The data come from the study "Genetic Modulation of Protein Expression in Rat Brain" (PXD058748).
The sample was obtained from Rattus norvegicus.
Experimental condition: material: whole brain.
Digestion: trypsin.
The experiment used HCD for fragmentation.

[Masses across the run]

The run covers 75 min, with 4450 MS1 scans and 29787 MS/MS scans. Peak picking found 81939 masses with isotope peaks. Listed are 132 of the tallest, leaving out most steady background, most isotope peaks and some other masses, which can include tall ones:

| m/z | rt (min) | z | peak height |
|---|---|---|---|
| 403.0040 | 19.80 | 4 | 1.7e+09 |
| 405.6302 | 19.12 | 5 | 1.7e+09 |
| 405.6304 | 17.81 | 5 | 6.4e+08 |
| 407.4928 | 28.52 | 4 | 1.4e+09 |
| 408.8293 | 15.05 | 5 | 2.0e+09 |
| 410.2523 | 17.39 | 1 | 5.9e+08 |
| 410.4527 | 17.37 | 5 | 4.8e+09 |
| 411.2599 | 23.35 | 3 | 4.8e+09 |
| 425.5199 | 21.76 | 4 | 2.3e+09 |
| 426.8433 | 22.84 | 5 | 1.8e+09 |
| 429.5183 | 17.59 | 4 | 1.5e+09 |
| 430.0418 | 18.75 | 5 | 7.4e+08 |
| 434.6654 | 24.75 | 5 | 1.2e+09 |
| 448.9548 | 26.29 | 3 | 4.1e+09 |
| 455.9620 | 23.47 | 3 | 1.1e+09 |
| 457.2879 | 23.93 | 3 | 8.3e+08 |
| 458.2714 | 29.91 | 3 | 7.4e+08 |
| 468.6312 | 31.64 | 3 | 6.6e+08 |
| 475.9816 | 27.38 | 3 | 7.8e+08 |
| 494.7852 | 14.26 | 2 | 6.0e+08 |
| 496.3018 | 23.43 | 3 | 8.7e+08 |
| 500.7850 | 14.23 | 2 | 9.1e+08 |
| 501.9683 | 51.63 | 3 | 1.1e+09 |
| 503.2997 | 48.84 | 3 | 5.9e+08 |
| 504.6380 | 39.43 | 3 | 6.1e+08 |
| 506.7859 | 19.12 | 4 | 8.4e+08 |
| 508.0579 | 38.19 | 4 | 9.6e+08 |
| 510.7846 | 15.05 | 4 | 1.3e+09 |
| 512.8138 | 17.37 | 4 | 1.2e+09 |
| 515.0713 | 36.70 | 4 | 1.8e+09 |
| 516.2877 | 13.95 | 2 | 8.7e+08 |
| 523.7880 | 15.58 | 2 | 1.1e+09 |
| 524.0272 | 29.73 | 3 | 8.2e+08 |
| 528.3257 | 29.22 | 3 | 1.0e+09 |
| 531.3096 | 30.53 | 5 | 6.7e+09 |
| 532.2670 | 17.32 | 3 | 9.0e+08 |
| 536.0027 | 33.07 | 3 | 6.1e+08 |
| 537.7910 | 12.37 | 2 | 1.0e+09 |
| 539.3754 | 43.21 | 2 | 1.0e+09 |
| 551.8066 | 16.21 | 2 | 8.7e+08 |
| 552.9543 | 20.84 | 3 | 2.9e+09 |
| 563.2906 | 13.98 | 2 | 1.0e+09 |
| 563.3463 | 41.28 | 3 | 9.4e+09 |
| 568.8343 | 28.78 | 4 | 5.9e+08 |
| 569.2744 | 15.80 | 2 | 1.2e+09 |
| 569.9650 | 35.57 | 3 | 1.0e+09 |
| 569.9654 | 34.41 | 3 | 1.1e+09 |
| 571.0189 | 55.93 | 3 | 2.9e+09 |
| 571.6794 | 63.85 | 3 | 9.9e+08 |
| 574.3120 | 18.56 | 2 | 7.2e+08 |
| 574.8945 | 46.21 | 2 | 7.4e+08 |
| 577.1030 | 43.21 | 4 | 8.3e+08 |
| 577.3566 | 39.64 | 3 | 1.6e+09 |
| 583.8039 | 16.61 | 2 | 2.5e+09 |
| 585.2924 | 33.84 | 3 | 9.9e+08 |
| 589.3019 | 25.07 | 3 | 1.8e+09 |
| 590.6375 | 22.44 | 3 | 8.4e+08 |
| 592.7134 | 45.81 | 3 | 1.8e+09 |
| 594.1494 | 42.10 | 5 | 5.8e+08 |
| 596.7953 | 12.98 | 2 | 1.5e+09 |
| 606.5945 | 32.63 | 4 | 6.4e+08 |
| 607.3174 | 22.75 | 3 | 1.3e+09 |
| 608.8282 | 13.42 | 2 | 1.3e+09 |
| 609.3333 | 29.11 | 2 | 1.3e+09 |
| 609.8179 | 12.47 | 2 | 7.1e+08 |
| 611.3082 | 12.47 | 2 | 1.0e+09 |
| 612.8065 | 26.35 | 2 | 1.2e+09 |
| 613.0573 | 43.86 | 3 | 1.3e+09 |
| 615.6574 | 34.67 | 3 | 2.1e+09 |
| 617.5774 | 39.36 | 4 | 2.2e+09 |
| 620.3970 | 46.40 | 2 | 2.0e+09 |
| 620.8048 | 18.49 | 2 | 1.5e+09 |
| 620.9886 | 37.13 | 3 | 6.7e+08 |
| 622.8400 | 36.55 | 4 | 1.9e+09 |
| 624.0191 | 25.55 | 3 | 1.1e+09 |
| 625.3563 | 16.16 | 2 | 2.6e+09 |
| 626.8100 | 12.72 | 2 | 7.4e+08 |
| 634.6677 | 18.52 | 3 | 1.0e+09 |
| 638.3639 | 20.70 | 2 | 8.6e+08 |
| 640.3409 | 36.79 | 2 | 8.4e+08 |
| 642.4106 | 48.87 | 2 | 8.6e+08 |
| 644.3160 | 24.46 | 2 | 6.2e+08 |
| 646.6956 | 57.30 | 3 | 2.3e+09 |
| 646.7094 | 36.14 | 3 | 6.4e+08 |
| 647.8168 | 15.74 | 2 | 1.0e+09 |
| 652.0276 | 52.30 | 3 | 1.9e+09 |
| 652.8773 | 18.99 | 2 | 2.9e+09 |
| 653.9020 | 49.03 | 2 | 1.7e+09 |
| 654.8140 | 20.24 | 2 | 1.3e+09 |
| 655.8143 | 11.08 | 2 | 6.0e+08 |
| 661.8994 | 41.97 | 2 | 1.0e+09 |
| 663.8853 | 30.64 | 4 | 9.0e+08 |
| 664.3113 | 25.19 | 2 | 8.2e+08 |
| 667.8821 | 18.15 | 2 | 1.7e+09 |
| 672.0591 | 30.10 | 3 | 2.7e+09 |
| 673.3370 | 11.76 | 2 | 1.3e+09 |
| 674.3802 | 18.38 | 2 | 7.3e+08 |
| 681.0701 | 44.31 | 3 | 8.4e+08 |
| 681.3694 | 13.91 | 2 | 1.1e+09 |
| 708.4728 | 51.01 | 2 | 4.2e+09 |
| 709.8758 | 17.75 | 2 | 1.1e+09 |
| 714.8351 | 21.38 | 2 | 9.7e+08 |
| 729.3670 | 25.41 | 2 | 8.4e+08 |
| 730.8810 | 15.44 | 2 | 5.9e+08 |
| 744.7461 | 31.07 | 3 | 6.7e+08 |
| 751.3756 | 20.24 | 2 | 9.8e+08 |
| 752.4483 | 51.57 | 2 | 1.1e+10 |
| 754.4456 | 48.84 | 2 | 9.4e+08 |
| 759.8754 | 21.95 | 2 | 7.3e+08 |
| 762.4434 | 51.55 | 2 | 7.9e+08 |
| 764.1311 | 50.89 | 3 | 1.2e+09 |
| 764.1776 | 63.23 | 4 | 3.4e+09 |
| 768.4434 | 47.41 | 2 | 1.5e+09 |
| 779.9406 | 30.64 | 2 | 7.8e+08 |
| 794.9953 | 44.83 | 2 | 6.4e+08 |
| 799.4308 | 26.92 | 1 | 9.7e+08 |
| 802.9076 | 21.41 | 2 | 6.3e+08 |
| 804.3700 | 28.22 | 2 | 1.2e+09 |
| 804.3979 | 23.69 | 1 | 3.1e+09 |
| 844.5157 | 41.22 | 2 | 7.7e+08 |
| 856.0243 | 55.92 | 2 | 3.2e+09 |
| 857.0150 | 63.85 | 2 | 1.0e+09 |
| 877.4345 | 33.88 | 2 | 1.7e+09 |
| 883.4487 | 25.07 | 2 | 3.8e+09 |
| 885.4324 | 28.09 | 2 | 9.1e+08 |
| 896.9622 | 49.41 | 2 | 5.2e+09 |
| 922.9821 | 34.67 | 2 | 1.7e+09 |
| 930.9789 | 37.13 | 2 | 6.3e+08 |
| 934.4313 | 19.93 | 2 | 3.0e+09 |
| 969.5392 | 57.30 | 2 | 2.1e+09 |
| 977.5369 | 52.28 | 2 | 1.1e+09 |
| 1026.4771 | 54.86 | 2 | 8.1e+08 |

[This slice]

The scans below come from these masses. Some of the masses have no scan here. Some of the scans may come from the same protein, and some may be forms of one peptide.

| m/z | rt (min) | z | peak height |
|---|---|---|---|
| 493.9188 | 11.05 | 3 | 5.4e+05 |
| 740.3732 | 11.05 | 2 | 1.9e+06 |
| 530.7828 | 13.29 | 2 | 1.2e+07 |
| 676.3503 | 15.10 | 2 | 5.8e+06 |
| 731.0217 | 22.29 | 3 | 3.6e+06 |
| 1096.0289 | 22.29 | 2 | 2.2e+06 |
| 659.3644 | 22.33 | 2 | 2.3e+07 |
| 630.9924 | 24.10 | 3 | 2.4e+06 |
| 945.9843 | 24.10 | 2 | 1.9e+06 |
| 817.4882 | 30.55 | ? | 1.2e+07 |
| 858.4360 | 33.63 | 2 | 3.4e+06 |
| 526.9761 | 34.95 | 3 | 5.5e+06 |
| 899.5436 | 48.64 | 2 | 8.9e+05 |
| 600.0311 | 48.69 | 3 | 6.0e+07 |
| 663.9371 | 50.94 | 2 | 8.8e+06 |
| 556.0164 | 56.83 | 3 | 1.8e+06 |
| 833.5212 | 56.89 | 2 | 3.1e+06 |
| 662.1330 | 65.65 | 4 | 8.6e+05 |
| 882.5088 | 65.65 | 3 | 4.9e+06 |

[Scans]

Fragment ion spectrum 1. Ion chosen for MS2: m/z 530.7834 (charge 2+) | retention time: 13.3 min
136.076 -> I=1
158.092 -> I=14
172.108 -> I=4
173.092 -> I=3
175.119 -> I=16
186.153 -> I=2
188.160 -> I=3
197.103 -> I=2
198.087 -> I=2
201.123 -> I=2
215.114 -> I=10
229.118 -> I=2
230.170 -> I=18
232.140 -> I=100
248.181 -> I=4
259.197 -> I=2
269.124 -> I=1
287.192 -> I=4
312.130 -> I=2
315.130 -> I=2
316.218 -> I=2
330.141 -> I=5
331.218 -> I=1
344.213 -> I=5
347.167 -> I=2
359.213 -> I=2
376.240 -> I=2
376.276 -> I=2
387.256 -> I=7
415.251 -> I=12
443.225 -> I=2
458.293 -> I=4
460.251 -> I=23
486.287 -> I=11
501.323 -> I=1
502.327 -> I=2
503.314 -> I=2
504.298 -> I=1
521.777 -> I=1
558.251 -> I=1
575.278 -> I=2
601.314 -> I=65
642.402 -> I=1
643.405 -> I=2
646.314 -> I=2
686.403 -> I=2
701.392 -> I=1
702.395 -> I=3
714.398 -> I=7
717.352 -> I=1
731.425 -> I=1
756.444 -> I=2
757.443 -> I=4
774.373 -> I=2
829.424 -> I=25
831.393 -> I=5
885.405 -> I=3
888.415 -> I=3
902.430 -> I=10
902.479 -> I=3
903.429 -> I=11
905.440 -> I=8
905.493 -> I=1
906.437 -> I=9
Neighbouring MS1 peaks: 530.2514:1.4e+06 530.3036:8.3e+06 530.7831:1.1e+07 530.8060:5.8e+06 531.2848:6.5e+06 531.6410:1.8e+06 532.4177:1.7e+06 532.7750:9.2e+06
Explained peaks:
| m/z | ion |
|---|---|
| 175.119 | y1+ |
| 232.140 | y2+ |
| 347.167 | y3+ |
| 460.251 | y4+ |
| 575.278 | y5+ |
| 646.314 | y6+ |
| 717.352 | y7+ |
| 774.373 | y8+ |
| 287.192 | b1+ |
| 344.213 | b2+ |
| 415.251 | b3+ |
| 486.287 | b4+ |
| 601.314 | b5+ |
| 714.398 | b6+ |
| 829.424 | b7+ |
| 158.092 | y1-NH3+ |
| 215.114 | y2-NH3+ |
| 330.141 | y3-NH3+ |
| 443.225 | y4-NH3+ |
| 558.251 | y5-NH3+ |
| 259.197 | a1+ |
| 316.218 | a2+ |
| 387.256 | a3+ |
| 458.293 | a4+ |
| 686.403 | a6+ |
| 521.777 | prec-H2O++ |
| 201.123 | internal-DL-CO |
| 229.118 | internal-DL |
| 315.130 | internal-GAAD |
| 230.170 | tag ion |
Rank 1: [TMT6plex]-GGAADLDGR 0.99

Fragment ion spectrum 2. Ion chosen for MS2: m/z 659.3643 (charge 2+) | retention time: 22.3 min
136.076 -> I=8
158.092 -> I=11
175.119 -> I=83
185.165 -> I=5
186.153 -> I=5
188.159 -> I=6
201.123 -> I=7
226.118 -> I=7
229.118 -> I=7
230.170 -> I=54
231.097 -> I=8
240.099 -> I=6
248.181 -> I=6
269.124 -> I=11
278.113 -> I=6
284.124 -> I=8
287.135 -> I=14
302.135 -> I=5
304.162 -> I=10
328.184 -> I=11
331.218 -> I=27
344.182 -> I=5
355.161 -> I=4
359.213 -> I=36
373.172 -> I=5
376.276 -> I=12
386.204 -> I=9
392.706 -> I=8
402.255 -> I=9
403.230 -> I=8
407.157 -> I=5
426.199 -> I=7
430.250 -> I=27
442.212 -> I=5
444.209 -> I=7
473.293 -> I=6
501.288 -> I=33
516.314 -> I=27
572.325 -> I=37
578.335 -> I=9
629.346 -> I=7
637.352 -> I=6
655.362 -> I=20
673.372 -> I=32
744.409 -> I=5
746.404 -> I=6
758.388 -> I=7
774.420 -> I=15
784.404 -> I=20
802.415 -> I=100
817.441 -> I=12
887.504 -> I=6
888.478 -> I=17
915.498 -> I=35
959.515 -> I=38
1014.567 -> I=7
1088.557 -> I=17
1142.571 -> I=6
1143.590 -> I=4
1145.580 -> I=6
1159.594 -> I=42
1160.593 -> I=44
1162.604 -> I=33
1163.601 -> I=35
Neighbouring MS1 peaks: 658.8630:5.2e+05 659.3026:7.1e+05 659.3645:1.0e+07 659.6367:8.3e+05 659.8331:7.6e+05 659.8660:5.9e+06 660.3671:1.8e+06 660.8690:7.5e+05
Explained peaks:
| m/z | ion |
|---|---|
| 175.119 | y1+ |
| 304.162 | y2+ |
| 403.230 | y3+ |
| 516.314 | y4+ |
| 746.404 | y6+ |
| 817.441 | y7+ |
| 888.478 | y8+ |
| 959.515 | y9+ |
| 359.213 | b1+ |
| 430.250 | b2+ |
| 501.288 | b3+ |
| 572.325 | b4+ |
| 673.372 | b5+ |
| 802.415 | b6+ |
| 915.498 | b7+ |
| 1014.567 | b8+ |
| 158.092 | y1-NH3+ |
| 287.135 | y2-NH3+ |
| 386.204 | y3-NH3+ |
| 655.362 | b5-H2O+ |
| 784.404 | b6-H2O+ |
| 331.218 | a1+ |
| 402.255 | a2+ |
| 473.293 | a3+ |
| 774.420 | a6+ |
| 887.504 | a7+ |
| 201.123 | internal-VE-CO |
| 229.118 | internal-VE |
| 231.097 | internal-TE |
| 284.124 | internal-ATE-H2O |
| 302.135 | internal-ATE |
| 344.182 | internal-TEI |
| 373.172 | internal-AATE |
| 230.170 | tag ion |
Rank 1: [TMT6plex]-EAAATEIVER 0.99

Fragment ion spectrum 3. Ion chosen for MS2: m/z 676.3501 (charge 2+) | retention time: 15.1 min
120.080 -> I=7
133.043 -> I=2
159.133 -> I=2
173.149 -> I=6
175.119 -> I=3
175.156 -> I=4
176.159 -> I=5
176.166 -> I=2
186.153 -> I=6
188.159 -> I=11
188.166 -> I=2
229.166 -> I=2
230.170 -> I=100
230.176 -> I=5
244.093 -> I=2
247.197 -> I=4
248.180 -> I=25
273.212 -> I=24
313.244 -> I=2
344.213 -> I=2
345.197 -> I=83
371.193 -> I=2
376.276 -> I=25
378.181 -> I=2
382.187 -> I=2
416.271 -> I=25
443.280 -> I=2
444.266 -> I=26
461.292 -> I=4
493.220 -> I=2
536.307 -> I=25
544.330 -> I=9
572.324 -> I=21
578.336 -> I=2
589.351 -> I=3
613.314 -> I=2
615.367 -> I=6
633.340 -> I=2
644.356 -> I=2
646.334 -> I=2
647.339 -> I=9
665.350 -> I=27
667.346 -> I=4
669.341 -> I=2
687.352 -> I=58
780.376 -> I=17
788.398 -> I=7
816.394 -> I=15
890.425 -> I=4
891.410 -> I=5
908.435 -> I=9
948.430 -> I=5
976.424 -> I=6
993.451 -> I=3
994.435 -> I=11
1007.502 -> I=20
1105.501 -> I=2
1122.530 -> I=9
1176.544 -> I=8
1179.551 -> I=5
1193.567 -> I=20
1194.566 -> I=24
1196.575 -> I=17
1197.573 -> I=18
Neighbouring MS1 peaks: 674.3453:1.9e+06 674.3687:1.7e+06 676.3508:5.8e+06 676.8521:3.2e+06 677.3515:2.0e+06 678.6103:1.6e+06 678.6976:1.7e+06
Explained peaks:
| m/z | ion |
|---|---|
| 376.276 | y1+ |
| 536.307 | y2+ |
| 665.350 | y3+ |
| 780.376 | y4+ |
| 908.435 | y5+ |
| 1007.502 | y6+ |
| 345.197 | b1+ |
| 444.266 | b2+ |
| 572.324 | b3+ |
| 687.352 | b4+ |
| 816.394 | b5+ |
| 976.424 | b6+ |
| 647.339 | y3-H2O+ |
| 890.425 | y5-H2O+ |
| 891.410 | y5-NH3+ |
| 669.341 | b4-H2O+ |
| 416.271 | a2+ |
| 544.330 | a3+ |
| 788.398 | a5+ |
| 948.430 | a6+ |
| 667.346 | prec-H2O++ |
| 244.093 | internal-QD |
| 133.043 | immonium C(cam) |
| 230.170 | tag ion |
Rank 1: [TMT6plex]-DVQDEC[Carbamidomethyl]K[TMT6plex] 0.99

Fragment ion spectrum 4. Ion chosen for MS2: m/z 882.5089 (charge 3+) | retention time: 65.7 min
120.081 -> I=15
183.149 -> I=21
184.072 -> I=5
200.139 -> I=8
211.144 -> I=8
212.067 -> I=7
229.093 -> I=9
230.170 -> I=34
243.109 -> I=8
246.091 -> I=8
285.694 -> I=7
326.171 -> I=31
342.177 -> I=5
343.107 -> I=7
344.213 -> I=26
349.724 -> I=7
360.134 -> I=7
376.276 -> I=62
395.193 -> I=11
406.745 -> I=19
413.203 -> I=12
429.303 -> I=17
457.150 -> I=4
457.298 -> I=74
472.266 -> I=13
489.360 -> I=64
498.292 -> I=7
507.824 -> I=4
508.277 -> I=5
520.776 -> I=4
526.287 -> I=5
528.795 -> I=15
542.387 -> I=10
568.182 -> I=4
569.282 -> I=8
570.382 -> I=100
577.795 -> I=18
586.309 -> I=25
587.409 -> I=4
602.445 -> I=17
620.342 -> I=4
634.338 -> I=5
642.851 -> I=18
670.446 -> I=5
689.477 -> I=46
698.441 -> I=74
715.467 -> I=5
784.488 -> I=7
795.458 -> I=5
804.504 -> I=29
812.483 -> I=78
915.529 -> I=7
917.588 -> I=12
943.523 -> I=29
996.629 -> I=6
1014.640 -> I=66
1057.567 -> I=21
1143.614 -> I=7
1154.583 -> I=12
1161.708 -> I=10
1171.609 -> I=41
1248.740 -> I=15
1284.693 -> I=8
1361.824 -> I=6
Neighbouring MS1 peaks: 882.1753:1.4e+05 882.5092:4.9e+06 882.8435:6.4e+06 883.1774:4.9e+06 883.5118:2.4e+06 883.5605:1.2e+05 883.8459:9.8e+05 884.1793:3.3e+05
Explained peaks:
| m/z | ion |
|---|---|
| 376.276 | y1+ |
| 489.360 | y2+ |
| 602.445 | y3+ |
| 689.477 | y4+ |
| 804.504 | y5+ |
| 917.588 | y6+ |
| 1014.640 | y7+ |
| 507.824 | y7++ |
| 1161.708 | y8+ |
| 1248.740 | y9+ |
| 1361.824 | y10+ |
| 344.213 | b1+ |
| 457.298 | b2+ |
| 570.382 | b3+ |
| 698.441 | b4+ |
| 812.483 | b5+ |
| 943.523 | b6+ |
| 1057.567 | b7+ |
| 1171.609 | b8+ |
| 1284.693 | b9+ |
| 996.629 | y7-H2O+ |
| 795.458 | b5-NH3+ |
| 1154.583 | b8-NH3+ |
| 429.303 | a2+ |
| 542.387 | a3+ |
| 670.446 | a4+ |
| 784.488 | a5+ |
| 915.529 | a6+ |
| 1143.614 | a8+ |
| 183.149 | internal-PL-CO |
| 211.144 | internal-PL |
| 229.093 | internal-NN |
| 243.109 | internal-QN |
| 246.091 | internal-NM |
| 326.171 | internal-PLD |
| 342.177 | internal-NNI |
| 360.134 | internal-NMN |
| 413.203 | internal-PLDS |
| 526.287 | internal-PLDSL |
| 120.081 | immonium F |
| 230.170 | tag ion |
Rank 1: [TMT6plex]-NLIQNMNNIISFPLDSLLK[TMT6plex] 0.99

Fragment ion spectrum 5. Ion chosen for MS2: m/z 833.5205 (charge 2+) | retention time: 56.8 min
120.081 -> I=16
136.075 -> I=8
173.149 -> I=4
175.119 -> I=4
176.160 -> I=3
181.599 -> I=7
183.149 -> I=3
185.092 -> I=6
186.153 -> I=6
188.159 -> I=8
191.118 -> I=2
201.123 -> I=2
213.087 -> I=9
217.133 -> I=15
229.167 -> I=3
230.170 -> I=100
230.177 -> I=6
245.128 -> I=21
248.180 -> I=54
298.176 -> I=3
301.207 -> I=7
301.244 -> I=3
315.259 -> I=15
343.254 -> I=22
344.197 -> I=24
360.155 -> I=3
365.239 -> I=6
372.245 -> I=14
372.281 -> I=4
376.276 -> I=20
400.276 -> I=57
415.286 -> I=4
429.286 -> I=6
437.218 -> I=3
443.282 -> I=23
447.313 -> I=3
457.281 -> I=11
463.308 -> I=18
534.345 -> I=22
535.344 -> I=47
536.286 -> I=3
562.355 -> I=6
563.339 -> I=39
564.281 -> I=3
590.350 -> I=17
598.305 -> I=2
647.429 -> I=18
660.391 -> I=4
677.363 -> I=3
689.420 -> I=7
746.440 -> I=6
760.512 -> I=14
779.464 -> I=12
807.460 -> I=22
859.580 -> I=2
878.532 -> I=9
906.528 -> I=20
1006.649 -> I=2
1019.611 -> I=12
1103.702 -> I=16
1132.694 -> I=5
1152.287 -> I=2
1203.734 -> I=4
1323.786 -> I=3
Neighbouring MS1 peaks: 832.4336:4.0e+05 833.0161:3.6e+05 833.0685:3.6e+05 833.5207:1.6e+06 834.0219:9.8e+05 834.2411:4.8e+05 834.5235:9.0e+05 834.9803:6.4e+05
Explained peaks:
| m/z | ion |
|---|---|
| 376.276 | y1+ |
| 463.308 | y2+ |
| 534.345 | y3+ |
| 647.429 | y4+ |
| 760.512 | y5+ |
| 859.580 | y6+ |
| 1006.649 | y7+ |
| 1103.702 | y8+ |
| 1323.786 | y10+ |
| 343.254 | b1+ |
| 400.276 | b2+ |
| 563.339 | b3+ |
| 660.391 | b4+ |
| 807.460 | b5+ |
| 906.528 | b6+ |
| 1019.611 | b7+ |
| 1132.694 | b8+ |
| 1203.734 | b9+ |
| 372.245 | y5-NH3++ |
| 315.259 | a1+ |
| 372.281 | a2+ |
| 535.344 | a3+ |
| 779.464 | a5+ |
| 878.532 | a6+ |
| 217.133 | internal-PF-CO |
| 245.128 | internal-PF |
| 344.197 | internal-PFV |
| 457.281 | internal-PFVI |
| 120.081 | immonium F |
| 136.075 | immonium Y |
| 230.170 | tag ion |
Rank 1: [TMT6plex]-LGYPFVIIASK[TMT6plex] 0.99

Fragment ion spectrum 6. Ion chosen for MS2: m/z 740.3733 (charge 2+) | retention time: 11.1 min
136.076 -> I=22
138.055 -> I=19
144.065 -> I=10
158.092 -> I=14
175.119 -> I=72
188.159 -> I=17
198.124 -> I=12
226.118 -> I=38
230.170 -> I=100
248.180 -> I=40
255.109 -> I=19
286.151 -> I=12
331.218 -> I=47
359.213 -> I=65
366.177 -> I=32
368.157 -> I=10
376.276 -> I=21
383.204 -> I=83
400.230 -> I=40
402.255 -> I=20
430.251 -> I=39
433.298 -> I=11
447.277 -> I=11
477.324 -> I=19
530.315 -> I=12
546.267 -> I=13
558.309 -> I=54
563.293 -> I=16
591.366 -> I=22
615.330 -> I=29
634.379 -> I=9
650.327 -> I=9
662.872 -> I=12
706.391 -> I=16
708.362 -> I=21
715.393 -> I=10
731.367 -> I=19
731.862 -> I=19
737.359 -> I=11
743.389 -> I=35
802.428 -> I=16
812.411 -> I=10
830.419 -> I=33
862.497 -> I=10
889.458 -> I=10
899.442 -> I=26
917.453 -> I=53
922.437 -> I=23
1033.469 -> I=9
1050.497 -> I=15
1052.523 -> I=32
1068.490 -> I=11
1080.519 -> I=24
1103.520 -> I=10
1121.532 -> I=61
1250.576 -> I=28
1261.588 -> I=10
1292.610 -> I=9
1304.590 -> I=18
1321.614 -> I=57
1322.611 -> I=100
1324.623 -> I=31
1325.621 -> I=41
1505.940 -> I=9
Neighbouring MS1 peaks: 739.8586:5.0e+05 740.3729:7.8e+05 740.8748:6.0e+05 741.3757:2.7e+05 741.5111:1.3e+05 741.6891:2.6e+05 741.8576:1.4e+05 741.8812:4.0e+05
Explained peaks:
| m/z | ion |
|---|---|
| 175.119 | y1+ |
| 400.230 | y3+ |
| 563.293 | y4+ |
| 650.327 | y5+ |
| 737.359 | y6+ |
| 922.437 | y8+ |
| 1050.497 | y9+ |
| 1121.532 | y10+ |
| 359.213 | b1+ |
| 430.251 | b2+ |
| 558.309 | b3+ |
| 615.330 | b4+ |
| 743.389 | b5+ |
| 830.419 | b6+ |
| 917.453 | b7+ |
| 1080.519 | b8+ |
| 158.092 | y1-NH3+ |
| 286.151 | y2-NH3+ |
| 383.204 | y3-NH3+ |
| 546.267 | y4-NH3+ |
| 1033.469 | y9-NH3+ |
| 1103.520 | y10-H2O+ |
| 812.411 | b6-H2O+ |
| 899.442 | b7-H2O+ |
| 331.218 | a1+ |
| 402.255 | a2+ |
| 530.315 | a3+ |
| 715.393 | a5+ |
| 802.428 | a6+ |
| 889.458 | a7+ |
| 1052.523 | a8+ |
| 731.367 | prec-H2O++ |
| 731.862 | prec-NH3++ |
| 198.124 | internal-PQ-CO |
| 226.118 | internal-PQ |
| 136.076 | immonium Y |
| 230.170 | tag ion |
Rank 1: [TMT6plex]-EAQGQSSYPQR 0.99

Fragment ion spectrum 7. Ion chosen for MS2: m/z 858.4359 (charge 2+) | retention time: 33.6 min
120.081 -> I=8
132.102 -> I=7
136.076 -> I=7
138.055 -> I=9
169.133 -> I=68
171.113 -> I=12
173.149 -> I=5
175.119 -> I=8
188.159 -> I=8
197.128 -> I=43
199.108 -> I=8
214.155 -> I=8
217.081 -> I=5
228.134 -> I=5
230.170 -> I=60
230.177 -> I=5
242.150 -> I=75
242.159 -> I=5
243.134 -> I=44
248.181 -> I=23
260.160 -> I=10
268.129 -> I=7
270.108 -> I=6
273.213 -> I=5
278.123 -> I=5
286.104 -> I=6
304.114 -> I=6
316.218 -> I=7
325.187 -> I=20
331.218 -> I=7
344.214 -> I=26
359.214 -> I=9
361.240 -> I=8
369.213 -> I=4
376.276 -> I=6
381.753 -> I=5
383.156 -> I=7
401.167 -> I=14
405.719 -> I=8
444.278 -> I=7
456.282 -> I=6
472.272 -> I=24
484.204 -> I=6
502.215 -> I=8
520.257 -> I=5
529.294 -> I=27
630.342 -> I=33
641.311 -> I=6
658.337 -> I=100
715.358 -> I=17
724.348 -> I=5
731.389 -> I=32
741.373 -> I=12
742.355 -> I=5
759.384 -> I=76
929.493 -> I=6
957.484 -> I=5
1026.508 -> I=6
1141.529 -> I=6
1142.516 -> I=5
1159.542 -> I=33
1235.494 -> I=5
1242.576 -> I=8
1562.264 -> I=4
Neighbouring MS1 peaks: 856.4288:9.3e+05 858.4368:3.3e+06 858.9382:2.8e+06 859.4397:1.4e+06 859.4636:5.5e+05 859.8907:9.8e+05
Explained peaks:
| m/z | ion |
|---|---|
| 132.102 | y1+ |
| 260.160 | y2+ |
| 456.282 | y4+ |
| 344.214 | b1+ |
| 472.272 | b2+ |
| 529.294 | b3+ |
| 658.337 | b4+ |
| 759.384 | b5+ |
| 957.484 | b7+ |
| 1159.542 | b9+ |
| 242.150 | y2-H2O+ |
| 243.134 | y2-NH3+ |
| 641.311 | b4-NH3+ |
| 741.373 | b5-H2O+ |
| 742.355 | b5-NH3+ |
| 1026.508 | b8-H2O+ |
| 1141.529 | b9-H2O+ |
| 1142.516 | b9-NH3+ |
| 1242.576 | b10-H2O+ |
| 316.218 | a1+ |
| 444.278 | a2+ |
| 630.342 | a4+ |
| 731.389 | a5+ |
| 929.493 | a7+ |
| 169.133 | internal-PV-CO |
| 171.113 | internal-TP-CO |
| 197.128 | internal-PV |
| 199.108 | internal-TP |
| 217.081 | internal-DT |
| 228.134 | internal-VQ |
| 286.104 | internal-TSD-H2O |
| 304.114 | internal-TSD |
| 325.187 | internal-PVQ |
| 401.167 | internal-PTSD |
| 502.215 | internal-PTSDT |
| 230.170 | tag ion |
Rank 1: [TMT6plex]-NQGETPTSDTPVQL 0.99

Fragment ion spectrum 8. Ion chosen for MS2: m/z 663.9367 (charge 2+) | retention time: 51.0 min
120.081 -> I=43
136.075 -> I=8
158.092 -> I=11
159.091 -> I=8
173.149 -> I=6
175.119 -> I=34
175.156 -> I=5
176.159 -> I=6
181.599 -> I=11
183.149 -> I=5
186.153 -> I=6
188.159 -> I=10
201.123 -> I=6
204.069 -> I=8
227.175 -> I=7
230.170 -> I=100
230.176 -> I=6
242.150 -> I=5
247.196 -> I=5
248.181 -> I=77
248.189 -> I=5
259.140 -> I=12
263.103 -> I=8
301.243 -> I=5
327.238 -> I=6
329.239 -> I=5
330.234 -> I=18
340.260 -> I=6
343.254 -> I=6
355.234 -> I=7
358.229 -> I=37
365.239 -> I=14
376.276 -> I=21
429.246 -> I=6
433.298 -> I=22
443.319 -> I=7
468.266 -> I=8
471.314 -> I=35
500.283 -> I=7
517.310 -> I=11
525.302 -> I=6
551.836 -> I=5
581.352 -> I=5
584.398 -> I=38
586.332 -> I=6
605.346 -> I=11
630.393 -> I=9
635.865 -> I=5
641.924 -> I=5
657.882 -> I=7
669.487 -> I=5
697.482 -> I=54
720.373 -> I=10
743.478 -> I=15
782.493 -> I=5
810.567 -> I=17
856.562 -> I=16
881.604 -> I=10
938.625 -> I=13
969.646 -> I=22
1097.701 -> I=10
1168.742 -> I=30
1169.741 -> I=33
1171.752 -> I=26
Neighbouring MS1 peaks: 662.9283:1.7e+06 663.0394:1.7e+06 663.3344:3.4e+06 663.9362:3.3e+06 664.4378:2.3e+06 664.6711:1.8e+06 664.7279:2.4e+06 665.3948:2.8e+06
Explained peaks:
| m/z | ion |
|---|---|
| 175.119 | y1+ |
| 517.310 | y5+ |
| 630.393 | y6+ |
| 743.478 | y7+ |
| 856.562 | y8+ |
| 969.646 | y9+ |
| 358.229 | b1+ |
| 471.314 | b2+ |
| 584.398 | b3+ |
| 697.482 | b4+ |
| 810.567 | b5+ |
| 881.604 | b6+ |
| 938.625 | b7+ |
| 158.092 | y1-NH3+ |
| 259.140 | y2-NH3+ |
| 429.246 | y4-NH3+ |
| 500.283 | y5-NH3+ |
| 330.234 | a1+ |
| 443.319 | a2+ |
| 669.487 | a4+ |
| 242.150 | internal-IAG |
| 340.260 | internal-LLL |
| 355.234 | internal-LIAG |
| 230.170 | tag ion |
Rank 1: [TMT6plex]-QLLLIAGLTR 0.99

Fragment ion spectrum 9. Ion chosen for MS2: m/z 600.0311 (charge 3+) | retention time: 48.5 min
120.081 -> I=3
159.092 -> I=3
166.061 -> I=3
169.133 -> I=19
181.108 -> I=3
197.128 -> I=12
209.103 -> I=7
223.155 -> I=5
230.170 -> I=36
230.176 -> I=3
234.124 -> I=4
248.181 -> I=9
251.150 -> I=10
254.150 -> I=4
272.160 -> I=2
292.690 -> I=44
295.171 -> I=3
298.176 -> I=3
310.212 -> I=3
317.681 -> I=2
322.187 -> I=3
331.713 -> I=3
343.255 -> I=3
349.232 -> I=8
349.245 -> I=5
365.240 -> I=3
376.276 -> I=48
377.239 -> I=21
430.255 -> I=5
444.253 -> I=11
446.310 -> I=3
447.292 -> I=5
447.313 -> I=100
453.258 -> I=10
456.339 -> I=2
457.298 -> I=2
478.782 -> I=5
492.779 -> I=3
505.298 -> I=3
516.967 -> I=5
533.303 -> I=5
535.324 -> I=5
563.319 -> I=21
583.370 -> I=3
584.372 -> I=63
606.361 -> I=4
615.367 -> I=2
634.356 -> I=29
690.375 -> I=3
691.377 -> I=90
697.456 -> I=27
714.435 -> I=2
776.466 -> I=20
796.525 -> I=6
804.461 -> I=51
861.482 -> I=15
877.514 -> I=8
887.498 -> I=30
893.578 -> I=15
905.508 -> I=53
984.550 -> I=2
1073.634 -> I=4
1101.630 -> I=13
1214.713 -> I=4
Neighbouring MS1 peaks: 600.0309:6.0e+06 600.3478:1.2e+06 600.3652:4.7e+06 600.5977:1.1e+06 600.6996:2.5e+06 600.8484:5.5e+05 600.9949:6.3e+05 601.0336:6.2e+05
Explained peaks:
| m/z | ion |
|---|---|
| 376.276 | y1+ |
| 447.313 | y2+ |
| 584.372 | y3+ |
| 292.690 | y3++ |
| 697.456 | y4+ |
| 349.232 | y4++ |
| 796.525 | y5+ |
| 893.578 | y6+ |
| 447.292 | y6++ |
| 377.239 | b1+ |
| 563.319 | b2+ |
| 634.356 | b3+ |
| 691.377 | b4+ |
| 804.461 | b5+ |
| 905.508 | b6+ |
| 1101.630 | b8+ |
| 1214.713 | b9+ |
| 887.498 | b6-H2O+ |
| 984.550 | b7-H2O+ |
| 349.245 | a1+ |
| 535.324 | a2+ |
| 606.361 | a3+ |
| 776.466 | a5+ |
| 877.514 | a6+ |
| 1073.634 | a8+ |
| 169.133 | internal-PV-CO |
| 181.108 | internal-HA-CO |
| 197.128 | internal-PV |
| 209.103 | internal-HA |
| 223.155 | internal-LH-CO |
| 251.150 | internal-LH |
| 254.150 | internal-GLT-H2O |
| 272.160 | internal-GLT |
| 298.176 | internal-TPV |
| 310.212 | internal-PVL |
| 322.187 | internal-LHA |
| 120.081 | immonium F |
| 159.092 | immonium W |
| 230.170 | tag ion |
Rank 1: [TMT6plex]-FWAGLTPVLHAK[TMT6plex] 0.99

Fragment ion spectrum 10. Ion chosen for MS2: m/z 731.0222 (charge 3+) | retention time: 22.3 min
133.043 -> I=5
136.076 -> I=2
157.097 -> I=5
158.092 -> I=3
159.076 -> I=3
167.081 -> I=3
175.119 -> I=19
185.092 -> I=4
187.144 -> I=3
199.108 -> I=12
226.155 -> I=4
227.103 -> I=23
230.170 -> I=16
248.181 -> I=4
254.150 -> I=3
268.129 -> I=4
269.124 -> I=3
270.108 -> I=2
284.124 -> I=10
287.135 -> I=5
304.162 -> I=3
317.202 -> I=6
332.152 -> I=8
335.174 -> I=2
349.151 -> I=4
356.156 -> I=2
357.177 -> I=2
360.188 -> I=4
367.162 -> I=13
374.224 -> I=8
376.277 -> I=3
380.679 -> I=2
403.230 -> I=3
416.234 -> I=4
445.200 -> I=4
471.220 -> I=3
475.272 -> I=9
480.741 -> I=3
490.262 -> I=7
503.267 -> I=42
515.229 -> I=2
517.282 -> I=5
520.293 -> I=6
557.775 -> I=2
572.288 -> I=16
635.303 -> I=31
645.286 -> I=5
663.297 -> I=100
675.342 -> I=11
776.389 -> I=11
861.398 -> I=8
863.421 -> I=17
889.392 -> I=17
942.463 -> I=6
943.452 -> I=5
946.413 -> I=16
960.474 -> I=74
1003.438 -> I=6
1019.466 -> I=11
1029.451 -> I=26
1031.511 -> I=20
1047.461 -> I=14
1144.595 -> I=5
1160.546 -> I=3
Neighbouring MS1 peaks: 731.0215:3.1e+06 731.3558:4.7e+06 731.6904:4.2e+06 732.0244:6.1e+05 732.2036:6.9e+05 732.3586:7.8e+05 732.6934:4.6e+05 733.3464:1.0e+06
Explained peaks:
| m/z | ion |
|---|---|
| 175.119 | y1+ |
| 304.162 | y2+ |
| 403.230 | y3+ |
| 490.262 | y4+ |
| 675.342 | y6+ |
| 776.389 | y7+ |
| 863.421 | y8+ |
| 960.474 | y9+ |
| 480.741 | y9++ |
| 1031.511 | y10+ |
| 1144.595 | y11+ |
| 317.202 | b1+ |
| 374.224 | b2+ |
| 503.267 | b3+ |
| 663.297 | b4+ |
| 889.392 | b6+ |
| 946.413 | b7+ |
| 1047.461 | b8+ |
| 1160.546 | b9+ |
| 158.092 | y1-NH3+ |
| 287.135 | y2-NH3+ |
| 942.463 | y9-H2O+ |
| 943.452 | y9-NH3+ |
| 645.286 | b4-H2O+ |
| 1029.451 | b8-H2O+ |
| 475.272 | a3+ |
| 635.303 | a4+ |
| 861.398 | a6+ |
| 1019.466 | a8+ |
| 157.097 | internal-PS-CO |
| 159.076 | internal-GT |
| 167.081 | internal-PS-H2O |
| 185.092 | internal-PS |
| 199.108 | internal-PE-CO |
| 227.103 | internal-PE |
| 284.124 | internal-PEG |
| 357.177 | internal-APST |
| 471.220 | internal-PSTGQ |
| 133.043 | immonium C(cam) |
| 230.170 | tag ion |
Rank 1: [TMT6plex]-SGEC[Carbamidomethyl]PEGTLAPSTGQSVER 0.99

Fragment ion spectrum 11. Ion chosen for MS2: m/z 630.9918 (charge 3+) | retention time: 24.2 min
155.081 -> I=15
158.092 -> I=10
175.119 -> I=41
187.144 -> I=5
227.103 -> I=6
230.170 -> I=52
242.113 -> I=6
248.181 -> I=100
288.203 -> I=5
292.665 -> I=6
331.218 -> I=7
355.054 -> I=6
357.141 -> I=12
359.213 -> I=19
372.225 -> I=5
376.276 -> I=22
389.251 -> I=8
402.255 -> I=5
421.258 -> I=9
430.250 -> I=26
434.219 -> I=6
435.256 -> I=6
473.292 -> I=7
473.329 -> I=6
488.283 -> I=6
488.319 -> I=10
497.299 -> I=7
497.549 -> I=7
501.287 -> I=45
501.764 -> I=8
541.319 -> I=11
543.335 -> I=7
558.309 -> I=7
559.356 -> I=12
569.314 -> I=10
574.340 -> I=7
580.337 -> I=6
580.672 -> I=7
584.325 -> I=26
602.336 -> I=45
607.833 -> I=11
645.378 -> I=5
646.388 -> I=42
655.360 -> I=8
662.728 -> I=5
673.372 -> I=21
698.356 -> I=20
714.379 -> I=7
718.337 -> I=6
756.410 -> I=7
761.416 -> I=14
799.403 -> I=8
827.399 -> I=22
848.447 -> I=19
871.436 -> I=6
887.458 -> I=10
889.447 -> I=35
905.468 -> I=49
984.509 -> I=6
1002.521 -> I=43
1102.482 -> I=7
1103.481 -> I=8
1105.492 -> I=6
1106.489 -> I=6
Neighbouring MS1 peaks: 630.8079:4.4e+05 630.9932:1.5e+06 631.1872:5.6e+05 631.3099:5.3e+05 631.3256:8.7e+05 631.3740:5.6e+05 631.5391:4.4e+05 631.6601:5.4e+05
Explained peaks:
| m/z | ion |
|---|---|
| 175.119 | y1+ |
| 288.203 | y2+ |
| 389.251 | y3+ |
| 488.319 | y4+ |
| 559.356 | y5+ |
| 646.388 | y6+ |
| 761.416 | y7+ |
| 848.447 | y8+ |
| 905.468 | y9+ |
| 1002.521 | y10+ |
| 501.764 | y10++ |
| 359.213 | b1+ |
| 430.250 | b2+ |
| 501.287 | b3+ |
| 602.336 | b4+ |
| 673.372 | b5+ |
| 889.447 | b7+ |
| 158.092 | y1-NH3+ |
| 372.225 | y3-NH3+ |
| 887.458 | y9-H2O+ |
| 984.509 | y10-H2O+ |
| 584.325 | b4-H2O+ |
| 655.360 | b5-H2O+ |
| 756.410 | b6-H2O+ |
| 871.436 | b7-H2O+ |
| 331.218 | a1+ |
| 402.255 | a2+ |
| 473.292 | a3+ |
| 574.340 | a4+ |
| 645.378 | a5+ |
| 155.081 | internal-PG |
| 242.113 | internal-PGS |
| 357.141 | internal-DPGS |
| 230.170 | tag ion |
Rank 1: [TMT6plex]-EAATATDPGSDSAVTLR 0.99

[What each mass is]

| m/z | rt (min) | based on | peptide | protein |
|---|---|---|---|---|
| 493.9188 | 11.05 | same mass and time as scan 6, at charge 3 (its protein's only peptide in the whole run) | [TMT6plex]-EAQGQSSYPQR | Rims2 (rests on one peptide) |
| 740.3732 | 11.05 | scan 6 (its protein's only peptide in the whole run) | [TMT6plex]-EAQGQSSYPQR | Rims2 (rests on one peptide) |
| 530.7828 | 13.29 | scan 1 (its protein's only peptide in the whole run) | [TMT6plex]-GGAADLDGR | Patj (rests on one peptide) |
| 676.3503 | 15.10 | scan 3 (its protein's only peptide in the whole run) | [TMT6plex]-DVQDEC[Carbamidomethyl]K[TMT6plex] | Fahd1 (rests on one peptide) |
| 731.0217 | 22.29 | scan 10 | [TMT6plex]-SGEC[Carbamidomethyl]PEGTLAPSTGQSVER | Mon1a |
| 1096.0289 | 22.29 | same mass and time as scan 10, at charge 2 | [TMT6plex]-SGEC[Carbamidomethyl]PEGTLAPSTGQSVER | Mon1a |
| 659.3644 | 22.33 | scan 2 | [TMT6plex]-EAAATEIVER | Pars2 |
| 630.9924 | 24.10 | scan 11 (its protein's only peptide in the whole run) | [TMT6plex]-EAATATDPGSDSAVTLR | Slc30a10 (rests on one peptide) |
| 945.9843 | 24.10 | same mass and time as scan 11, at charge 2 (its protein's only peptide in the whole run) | [TMT6plex]-EAATATDPGSDSAVTLR | Slc30a10 (rests on one peptide) |
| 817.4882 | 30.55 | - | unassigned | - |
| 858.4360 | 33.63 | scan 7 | [TMT6plex]-NQGETPTSDTPVQL | Cdc23 |
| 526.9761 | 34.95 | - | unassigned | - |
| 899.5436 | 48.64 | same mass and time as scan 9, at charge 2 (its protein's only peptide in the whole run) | [TMT6plex]-FWAGLTPVLHAK[TMT6plex] | Fbxl16 (rests on one peptide) |
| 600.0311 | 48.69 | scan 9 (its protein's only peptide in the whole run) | [TMT6plex]-FWAGLTPVLHAK[TMT6plex] | Fbxl16 (rests on one peptide) |
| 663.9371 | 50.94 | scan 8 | [TMT6plex]-QLLLIAGLTR | Cdc23 |
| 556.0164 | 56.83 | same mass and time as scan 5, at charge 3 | [TMT6plex]-LGYPFVIIASK[TMT6plex] | Pars2 |
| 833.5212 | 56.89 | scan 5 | [TMT6plex]-LGYPFVIIASK[TMT6plex] | Pars2 |
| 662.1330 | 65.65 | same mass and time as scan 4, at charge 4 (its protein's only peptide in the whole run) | [TMT6plex]-NLIQNMNNIISFPLDSLLK[TMT6plex] | Asap2 (rests on one peptide) |
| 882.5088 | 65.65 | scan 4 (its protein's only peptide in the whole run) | [TMT6plex]-NLIQNMNNIISFPLDSLLK[TMT6plex] | Asap2 (rests on one peptide) |

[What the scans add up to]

- Scans 2 and 5: 2 peptides of Probable proline--tRNA ligase, mitochondrial (Pars2, Q5M7W7). These scans cover residues 383-392 and 428-438 of its 475 residues.
- Scans 7 and 8: 2 peptides of Cell division cycle protein 23 homolog (Cdc23, A6J2V5). These scans cover residues 35-44 and 558-571 of its 571 residues.